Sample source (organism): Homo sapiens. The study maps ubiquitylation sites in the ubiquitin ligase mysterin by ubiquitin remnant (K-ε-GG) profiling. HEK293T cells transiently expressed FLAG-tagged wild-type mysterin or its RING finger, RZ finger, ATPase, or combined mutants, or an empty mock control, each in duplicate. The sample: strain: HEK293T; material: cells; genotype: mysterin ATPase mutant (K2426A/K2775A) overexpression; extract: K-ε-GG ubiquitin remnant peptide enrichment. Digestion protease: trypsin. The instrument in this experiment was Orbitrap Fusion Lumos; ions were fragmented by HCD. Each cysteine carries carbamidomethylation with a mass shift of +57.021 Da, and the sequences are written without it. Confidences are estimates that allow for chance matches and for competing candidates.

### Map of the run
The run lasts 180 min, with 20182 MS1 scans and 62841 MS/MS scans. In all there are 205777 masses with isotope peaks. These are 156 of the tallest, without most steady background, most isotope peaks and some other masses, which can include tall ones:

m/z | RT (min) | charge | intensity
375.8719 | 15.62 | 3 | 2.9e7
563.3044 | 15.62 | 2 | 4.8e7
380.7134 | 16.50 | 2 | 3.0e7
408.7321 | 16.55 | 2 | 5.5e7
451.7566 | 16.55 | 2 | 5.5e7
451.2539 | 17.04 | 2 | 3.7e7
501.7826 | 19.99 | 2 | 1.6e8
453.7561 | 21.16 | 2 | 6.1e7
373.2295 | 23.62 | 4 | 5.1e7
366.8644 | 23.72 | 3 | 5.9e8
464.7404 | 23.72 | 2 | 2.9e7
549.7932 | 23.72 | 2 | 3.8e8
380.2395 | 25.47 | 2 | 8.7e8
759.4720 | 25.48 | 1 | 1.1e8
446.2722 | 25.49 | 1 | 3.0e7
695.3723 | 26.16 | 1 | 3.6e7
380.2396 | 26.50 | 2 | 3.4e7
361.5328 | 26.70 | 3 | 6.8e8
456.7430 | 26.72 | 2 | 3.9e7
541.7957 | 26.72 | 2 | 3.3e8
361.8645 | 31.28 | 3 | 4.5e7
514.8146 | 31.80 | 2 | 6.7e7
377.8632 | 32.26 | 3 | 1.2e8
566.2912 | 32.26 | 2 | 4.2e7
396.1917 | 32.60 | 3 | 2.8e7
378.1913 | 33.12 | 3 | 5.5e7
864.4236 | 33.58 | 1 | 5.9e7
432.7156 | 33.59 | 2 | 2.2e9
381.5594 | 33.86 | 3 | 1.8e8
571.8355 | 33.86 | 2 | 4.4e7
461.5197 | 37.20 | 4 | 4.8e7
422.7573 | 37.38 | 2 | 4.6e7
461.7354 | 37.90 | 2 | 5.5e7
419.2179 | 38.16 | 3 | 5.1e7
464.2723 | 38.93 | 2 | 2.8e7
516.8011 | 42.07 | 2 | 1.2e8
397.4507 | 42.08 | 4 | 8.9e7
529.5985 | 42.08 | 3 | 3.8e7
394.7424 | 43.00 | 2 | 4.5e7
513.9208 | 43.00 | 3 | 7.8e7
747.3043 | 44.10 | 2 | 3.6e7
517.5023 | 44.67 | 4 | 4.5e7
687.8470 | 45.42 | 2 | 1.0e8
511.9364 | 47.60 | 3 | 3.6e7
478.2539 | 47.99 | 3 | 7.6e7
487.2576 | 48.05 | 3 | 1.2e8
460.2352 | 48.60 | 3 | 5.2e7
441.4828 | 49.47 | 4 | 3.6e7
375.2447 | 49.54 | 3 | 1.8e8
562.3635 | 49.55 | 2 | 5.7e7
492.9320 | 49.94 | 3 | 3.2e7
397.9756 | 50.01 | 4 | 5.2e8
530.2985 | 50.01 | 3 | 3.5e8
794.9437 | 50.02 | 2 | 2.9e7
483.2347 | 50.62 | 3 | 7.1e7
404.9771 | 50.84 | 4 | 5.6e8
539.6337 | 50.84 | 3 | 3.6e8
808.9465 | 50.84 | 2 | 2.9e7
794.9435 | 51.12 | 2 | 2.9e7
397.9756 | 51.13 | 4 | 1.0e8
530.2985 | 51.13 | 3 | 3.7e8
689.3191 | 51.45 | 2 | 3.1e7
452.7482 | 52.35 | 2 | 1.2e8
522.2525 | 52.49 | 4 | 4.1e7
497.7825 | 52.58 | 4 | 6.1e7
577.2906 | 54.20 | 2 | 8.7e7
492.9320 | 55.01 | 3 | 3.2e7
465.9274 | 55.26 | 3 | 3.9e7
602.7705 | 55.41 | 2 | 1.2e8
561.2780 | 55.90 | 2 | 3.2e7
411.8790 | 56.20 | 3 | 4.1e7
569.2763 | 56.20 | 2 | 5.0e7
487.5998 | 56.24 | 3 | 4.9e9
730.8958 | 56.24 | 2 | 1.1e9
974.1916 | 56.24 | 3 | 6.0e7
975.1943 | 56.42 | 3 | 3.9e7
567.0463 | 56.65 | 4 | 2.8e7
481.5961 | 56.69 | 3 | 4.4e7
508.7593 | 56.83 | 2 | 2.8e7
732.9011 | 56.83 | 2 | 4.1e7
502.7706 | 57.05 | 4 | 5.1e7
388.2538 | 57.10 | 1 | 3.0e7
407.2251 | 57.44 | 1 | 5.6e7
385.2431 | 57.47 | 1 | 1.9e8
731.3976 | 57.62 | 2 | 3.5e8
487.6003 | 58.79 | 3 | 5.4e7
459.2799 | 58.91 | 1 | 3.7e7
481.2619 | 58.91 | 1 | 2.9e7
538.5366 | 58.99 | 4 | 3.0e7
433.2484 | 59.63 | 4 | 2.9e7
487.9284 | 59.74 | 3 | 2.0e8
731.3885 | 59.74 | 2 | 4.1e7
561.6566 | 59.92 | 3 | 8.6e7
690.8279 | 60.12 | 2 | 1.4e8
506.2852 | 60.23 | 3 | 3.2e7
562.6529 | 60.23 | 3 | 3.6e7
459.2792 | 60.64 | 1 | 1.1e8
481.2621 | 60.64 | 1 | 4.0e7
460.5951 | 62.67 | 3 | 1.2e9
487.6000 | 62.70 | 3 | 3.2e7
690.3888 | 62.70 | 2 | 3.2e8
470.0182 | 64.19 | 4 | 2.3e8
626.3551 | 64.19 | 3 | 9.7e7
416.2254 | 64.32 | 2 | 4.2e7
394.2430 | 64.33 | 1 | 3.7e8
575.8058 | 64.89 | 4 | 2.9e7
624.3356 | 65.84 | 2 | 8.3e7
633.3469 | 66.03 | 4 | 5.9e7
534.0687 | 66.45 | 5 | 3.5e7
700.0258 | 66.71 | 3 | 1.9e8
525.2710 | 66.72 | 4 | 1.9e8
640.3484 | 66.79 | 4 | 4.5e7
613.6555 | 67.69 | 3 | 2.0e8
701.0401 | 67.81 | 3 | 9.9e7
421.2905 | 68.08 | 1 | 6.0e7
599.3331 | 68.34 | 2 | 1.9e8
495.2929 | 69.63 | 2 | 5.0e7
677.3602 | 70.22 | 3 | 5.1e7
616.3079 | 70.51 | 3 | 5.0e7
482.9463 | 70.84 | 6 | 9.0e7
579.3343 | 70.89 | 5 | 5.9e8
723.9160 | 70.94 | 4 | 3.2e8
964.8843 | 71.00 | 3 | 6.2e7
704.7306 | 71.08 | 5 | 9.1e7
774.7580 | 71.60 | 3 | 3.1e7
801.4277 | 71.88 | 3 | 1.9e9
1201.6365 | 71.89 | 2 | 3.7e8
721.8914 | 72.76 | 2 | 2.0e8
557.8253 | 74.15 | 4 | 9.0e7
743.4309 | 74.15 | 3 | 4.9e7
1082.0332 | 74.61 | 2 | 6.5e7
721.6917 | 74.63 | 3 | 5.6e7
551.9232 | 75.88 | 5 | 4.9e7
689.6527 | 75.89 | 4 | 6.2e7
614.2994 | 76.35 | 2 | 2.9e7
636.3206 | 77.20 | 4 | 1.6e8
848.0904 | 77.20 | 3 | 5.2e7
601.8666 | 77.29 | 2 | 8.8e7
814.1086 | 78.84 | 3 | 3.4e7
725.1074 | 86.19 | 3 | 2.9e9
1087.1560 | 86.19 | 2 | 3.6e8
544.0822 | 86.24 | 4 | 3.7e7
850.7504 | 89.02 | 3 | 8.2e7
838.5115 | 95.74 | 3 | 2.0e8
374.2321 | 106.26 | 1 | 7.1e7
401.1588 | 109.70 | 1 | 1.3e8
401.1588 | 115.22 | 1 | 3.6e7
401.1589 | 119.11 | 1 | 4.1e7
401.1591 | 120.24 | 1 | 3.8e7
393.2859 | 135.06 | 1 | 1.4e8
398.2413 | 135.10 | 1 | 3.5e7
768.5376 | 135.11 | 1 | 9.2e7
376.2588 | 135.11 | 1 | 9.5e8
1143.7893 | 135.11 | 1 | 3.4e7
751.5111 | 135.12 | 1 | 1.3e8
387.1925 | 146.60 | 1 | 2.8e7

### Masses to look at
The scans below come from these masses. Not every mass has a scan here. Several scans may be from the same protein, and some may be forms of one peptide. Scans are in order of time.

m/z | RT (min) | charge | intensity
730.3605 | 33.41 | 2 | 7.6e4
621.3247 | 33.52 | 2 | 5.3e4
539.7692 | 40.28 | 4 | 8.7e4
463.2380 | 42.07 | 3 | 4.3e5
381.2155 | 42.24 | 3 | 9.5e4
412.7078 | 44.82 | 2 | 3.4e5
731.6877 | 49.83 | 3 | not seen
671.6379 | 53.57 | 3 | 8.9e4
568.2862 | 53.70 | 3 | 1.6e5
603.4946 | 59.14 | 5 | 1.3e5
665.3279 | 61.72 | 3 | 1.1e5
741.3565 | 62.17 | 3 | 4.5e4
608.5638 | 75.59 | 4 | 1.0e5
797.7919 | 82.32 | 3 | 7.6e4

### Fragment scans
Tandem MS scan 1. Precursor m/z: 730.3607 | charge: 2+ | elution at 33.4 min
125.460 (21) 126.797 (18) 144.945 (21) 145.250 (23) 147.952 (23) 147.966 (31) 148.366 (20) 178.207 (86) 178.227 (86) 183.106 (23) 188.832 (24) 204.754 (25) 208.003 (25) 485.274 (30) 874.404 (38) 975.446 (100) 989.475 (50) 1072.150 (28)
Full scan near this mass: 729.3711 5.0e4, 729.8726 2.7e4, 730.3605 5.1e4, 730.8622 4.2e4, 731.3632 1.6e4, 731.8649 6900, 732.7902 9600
Sequence: ELK(gg)TDSSPNQAR [about even]
From: Polypyrimidine tract-binding protein 1 (PTBP1, P26599), if the peptide is right
Peaks accounted for: y8 = 874.40 | y9 = 975.45 | b3 = 485.27

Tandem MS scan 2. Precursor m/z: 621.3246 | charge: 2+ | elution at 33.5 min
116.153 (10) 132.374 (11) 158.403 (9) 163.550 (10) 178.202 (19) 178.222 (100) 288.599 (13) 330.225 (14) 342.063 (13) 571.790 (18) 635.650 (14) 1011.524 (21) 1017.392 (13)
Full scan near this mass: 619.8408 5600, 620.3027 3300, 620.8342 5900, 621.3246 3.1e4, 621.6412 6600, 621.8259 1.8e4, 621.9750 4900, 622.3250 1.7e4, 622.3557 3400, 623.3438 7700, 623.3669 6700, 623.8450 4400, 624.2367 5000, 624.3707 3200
Sequence: VMDQHK(gg)LTR [highly likely]
From: Ezrin (EZR, P15311)
Peaks accounted for: y7 = 1011.52 | y8++ = 571.79

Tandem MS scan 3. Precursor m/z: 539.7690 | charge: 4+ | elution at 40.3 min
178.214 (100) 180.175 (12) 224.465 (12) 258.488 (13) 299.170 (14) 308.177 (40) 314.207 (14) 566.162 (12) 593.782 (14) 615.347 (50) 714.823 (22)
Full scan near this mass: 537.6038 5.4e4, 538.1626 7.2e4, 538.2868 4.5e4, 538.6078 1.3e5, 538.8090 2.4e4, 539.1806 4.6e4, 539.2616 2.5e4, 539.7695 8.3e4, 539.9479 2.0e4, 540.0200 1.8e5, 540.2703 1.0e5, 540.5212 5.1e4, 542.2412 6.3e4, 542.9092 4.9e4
Sequence: K(gg)ETKPEPMEEDLPENKK [about even]; else KETK(gg)PEPMEEDLPENKK [less likely]
From: Stress-induced-phosphoprotein 1 (STIP1, P31948), if the peptide is right
Peaks accounted for, taking the likeliest candidate: y5 = 615.35 | y5++ = 308.18 | b11++ = 714.82 | y5-H2O++ = 299.17

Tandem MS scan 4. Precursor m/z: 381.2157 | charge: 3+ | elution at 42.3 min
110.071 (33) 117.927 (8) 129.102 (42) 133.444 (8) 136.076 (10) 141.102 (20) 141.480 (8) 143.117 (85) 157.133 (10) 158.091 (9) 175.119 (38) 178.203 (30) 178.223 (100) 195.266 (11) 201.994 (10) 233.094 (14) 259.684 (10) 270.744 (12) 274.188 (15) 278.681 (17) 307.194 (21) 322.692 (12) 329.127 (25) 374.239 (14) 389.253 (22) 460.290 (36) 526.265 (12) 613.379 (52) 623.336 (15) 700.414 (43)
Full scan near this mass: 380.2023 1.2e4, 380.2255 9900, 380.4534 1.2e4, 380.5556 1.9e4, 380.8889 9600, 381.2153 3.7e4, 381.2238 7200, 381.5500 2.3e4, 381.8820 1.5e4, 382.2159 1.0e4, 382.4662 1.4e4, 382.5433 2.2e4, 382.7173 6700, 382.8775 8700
Sequence: no reliable match

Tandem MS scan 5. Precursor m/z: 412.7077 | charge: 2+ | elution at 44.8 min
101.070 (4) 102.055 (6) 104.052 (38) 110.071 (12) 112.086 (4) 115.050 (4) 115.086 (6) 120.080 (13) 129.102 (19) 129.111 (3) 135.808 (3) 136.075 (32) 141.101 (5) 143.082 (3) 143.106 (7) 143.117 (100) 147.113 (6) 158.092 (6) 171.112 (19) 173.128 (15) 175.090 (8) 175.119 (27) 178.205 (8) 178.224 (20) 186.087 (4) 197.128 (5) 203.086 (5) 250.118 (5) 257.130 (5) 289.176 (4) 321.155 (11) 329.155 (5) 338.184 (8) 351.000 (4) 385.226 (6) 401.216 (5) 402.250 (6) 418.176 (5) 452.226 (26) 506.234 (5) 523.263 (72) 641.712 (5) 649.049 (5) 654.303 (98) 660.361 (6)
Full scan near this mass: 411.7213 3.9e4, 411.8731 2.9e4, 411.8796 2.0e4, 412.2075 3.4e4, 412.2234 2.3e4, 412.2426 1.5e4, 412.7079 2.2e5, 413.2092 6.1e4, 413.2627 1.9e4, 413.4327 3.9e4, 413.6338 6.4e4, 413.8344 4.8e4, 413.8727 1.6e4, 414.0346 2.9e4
Sequence: none found

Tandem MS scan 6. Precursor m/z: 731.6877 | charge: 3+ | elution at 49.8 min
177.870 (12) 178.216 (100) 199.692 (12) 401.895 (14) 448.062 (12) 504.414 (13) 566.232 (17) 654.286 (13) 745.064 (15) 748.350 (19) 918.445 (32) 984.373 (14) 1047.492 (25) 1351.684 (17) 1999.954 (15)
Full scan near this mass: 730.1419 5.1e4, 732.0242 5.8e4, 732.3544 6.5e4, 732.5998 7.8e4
Sequence: HEANNPQLK(gg)EGLQNMEAR [about even]
From: Stress-induced-phosphoprotein 1 (STIP1, P31948), if the peptide is right
Peaks accounted for: y6 = 748.35 | y8 = 918.45 | y9 = 1047.49 | b5 = 566.23

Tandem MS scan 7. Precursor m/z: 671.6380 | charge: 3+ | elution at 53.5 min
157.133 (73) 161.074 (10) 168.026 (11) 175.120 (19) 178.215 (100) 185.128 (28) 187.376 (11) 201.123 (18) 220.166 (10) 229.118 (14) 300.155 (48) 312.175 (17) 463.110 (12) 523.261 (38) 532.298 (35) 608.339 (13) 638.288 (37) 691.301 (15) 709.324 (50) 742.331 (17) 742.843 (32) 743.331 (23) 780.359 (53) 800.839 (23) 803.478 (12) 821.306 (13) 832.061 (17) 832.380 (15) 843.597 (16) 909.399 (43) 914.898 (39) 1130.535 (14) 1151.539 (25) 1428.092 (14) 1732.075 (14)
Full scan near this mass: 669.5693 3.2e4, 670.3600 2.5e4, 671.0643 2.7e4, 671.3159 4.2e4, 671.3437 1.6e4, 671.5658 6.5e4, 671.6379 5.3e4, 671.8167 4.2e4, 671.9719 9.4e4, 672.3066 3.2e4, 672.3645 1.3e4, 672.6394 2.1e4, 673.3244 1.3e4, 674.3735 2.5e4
Sequence: ALDLDSSCK(gg)EAADGYQR [almost certain]
From: Stress-induced-phosphoprotein 1 (STIP1, P31948)
Peaks accounted for: y1 = 175.12 | y4 = 523.26 | y5 = 638.29 | y6 = 709.32 | y7 = 780.36 | y8 = 909.40 | y9 = 1151.54 | y12++ = 743.33 | y13++ = 800.84 | y15++ = 914.90 | b2 = 185.13 | b3 = 300.16 | y11-NH3++ = 691.30 | a2 = 157.13 | internal-LD-CO = 201.12 | internal-LD = 229.12

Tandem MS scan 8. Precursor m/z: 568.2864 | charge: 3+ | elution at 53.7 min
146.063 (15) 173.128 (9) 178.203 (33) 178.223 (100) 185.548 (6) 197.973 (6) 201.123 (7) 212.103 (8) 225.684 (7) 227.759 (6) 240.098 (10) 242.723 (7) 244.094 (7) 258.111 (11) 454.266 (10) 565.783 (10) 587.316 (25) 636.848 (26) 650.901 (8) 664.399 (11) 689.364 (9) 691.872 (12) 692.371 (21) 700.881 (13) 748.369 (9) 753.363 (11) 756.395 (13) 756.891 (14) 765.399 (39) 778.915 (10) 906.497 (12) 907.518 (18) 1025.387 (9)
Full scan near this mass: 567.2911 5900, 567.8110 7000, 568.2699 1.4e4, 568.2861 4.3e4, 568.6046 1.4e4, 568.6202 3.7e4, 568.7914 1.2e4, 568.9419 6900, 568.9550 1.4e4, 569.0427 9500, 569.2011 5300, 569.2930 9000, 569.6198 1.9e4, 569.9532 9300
Sequence: (ac)-MEQVNELKEKGNK(gg) [highly likely]
From: Stress-induced-phosphoprotein 1 (STIP1, P31948)
Peaks accounted for: y5 = 689.36 | y9++ = 587.32 | y10++ = 636.85 | y11++ = 700.88 | y12++ = 765.40 | y11-H2O++ = 691.87 | y11-NH3++ = 692.37 | y12-H2O++ = 756.40 | y12-NH3++ = 756.89 | a1 = 146.06

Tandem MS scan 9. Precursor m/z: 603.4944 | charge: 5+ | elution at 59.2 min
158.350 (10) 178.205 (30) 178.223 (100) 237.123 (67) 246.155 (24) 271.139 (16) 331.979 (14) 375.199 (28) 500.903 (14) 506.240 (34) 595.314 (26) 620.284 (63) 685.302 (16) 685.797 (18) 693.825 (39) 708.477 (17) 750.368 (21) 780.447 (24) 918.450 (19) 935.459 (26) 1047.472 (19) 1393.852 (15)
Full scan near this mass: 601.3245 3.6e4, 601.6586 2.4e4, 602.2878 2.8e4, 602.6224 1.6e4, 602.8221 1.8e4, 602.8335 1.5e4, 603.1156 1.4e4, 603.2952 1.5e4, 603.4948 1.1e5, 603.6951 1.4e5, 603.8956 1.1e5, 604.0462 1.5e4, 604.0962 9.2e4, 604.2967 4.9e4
Sequence: TYEEGLKHEANNPQLK(gg)EGLQNMEAR [more likely than not]; else TYEEGLK(gg)HEANNPQLKEGLQNMEAR [less likely]
From: Stress-induced-phosphoprotein 1 (STIP1, P31948)
Peaks accounted for, taking the likeliest candidate: y2 = 246.16 | y3 = 375.20 | y4 = 506.24 | y5 = 620.28 | y8 = 918.45 | b12++ = 693.83 | b12-NH3++ = 685.30 | a2 = 237.12

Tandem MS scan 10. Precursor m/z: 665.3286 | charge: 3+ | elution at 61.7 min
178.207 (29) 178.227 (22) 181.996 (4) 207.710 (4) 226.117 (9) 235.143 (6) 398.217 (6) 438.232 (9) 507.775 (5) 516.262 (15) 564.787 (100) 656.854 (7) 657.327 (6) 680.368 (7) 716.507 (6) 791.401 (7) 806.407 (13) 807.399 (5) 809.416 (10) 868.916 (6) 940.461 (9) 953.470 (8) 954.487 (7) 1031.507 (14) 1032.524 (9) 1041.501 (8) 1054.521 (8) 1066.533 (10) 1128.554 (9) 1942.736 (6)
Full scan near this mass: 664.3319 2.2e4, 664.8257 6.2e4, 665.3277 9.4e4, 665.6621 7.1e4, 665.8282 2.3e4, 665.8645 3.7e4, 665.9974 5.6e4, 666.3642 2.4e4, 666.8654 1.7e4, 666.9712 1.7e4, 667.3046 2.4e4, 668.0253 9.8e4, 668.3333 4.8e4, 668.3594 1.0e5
Sequence: FLHPEVTETMEK(gg)GFSK [highly likely]
From: Ubiquitin-like protein 4A (UBL4A, P11441)
Peaks accounted for: y4 = 438.23 | y5 = 680.37 | y6 = 809.42 | y7 = 940.46 | y8 = 1041.50 | b3 = 398.22 | b8 = 953.47 | b9 = 1054.52 | y6-H2O = 791.40 | b7-H2O = 806.41

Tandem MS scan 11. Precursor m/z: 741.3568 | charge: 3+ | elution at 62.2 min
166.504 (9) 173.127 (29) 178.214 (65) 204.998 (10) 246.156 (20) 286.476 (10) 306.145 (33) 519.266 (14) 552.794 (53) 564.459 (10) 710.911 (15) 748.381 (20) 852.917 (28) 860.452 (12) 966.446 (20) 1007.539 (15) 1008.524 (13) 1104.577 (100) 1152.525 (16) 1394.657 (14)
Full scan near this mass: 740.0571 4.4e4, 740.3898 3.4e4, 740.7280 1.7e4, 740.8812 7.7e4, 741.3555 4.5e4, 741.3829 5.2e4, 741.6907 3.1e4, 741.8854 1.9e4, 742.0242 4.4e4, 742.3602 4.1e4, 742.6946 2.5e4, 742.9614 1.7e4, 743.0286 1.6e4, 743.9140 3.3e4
Sequence: SLTTDPNVK(gg)DASMTQALCR [highly likely]
From: Ubiquitin carboxyl-terminal hydrolase 38 (USP38, Q8NB14)
Peaks accounted for: y4 = 519.27 | y6 = 748.38 | y8 = 966.45 | y10 = 1152.53 | y11 = 1394.66 | y14++ = 852.92 | a2 = 173.13

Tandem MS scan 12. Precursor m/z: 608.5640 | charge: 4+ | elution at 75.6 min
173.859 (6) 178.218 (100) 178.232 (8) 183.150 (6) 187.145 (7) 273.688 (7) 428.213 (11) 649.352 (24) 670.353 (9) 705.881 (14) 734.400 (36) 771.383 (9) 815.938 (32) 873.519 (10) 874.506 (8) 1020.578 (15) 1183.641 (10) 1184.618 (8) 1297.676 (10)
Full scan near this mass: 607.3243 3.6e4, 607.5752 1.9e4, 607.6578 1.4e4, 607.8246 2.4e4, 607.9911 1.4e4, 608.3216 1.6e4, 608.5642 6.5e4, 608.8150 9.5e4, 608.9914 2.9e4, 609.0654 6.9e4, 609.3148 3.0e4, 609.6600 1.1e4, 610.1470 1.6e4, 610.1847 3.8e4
Sequence: IAQDLEMYGINYFEIKNK(gg)K [about even]; else IAQDLEMYGINYFEIK(gg)NKK [about even]
From: Ezrin (EZR, P15311)
Peaks accounted for, taking the likeliest candidate: y6 = 873.52 | y7 = 1020.58 | y8 = 1183.64 | y9 = 1297.68 | y9++ = 649.35 | y10++ = 705.88 | y11++ = 734.40 | y12++ = 815.94 | b4 = 428.21 | b6 = 670.35

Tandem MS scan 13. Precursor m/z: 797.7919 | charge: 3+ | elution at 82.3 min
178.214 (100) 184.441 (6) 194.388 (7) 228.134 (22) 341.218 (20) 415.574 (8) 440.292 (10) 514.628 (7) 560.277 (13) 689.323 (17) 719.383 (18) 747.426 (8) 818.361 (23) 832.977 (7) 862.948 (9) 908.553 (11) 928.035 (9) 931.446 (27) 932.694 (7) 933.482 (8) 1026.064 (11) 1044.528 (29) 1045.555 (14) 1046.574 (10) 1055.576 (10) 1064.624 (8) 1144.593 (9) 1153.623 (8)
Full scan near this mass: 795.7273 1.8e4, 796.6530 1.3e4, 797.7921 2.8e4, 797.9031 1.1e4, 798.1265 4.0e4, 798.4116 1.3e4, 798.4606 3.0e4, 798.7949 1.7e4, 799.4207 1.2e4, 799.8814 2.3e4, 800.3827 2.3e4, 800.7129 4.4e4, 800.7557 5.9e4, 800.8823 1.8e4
Sequence: LNLVVKPLEK(gg)VLLEEGEAQR [more likely than not]; else LNLVVK(gg)PLEKVLLEEGEAQR [less likely]
From: Ubiquitin-like protein 4A (UBL4A, P11441)
Peaks accounted for, taking the likeliest candidate: y5 = 560.28 | y6 = 689.32 | y7 = 818.36 | y8 = 931.45 | y9 = 1044.53 | y17++ = 1026.06 | b2 = 228.13 | b3 = 341.22

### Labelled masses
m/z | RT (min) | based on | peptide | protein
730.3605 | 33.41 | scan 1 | ELK(gg)TDSSPNQAR (uncertain) | PTBP1, if the peptide is right
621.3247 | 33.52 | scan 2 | VMDQHK(gg)LTR | EZR
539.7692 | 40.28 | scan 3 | K(gg)ETKPEPMEEDLPENKK (only a guess) | STIP1, if the peptide is right
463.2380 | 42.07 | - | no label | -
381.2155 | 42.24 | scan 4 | no label | -
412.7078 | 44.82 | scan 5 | no label | -
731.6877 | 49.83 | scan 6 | HEANNPQLK(gg)EGLQNMEAR (uncertain) | STIP1, if the peptide is right
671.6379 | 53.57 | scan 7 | ALDLDSSCK(gg)EAADGYQR | STIP1
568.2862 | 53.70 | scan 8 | (ac)-MEQVNELKEKGNK(gg) | STIP1
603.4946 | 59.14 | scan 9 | TYEEGLKHEANNPQLK(gg)EGLQNMEAR (site uncertain) | STIP1
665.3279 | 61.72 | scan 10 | FLHPEVTETMEK(gg)GFSK | UBL4A
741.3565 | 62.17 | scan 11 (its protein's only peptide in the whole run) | SLTTDPNVK(gg)DASMTQALCR | USP38 (rests on one peptide)
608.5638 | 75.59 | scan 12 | IAQDLEMYGINYFEIKNK(gg)K (site uncertain) | EZR
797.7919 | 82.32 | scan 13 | LNLVVKPLEK(gg)VLLEEGEAQR (site uncertain) | UBL4A

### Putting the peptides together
- Scans 2 and 12: 2 peptides of Ezrin (EZR, P15311). These scans cover residues 157-165 and 194-212 of its 586 residues.
- Scans 7, 8 and 9: 3 peptides of Stress-induced-phosphoprotein 1 (STIP1, P31948). These scans cover residues 1-13, 94-118 and 454-470 of its 543 residues. Scans 3 and 6 may belong here too.
- Scans 10 and 13: 2 peptides of Ubiquitin-like protein 4A (UBL4A, P11441). These scans cover residues 67-86 and 142-157 of its 157 residues.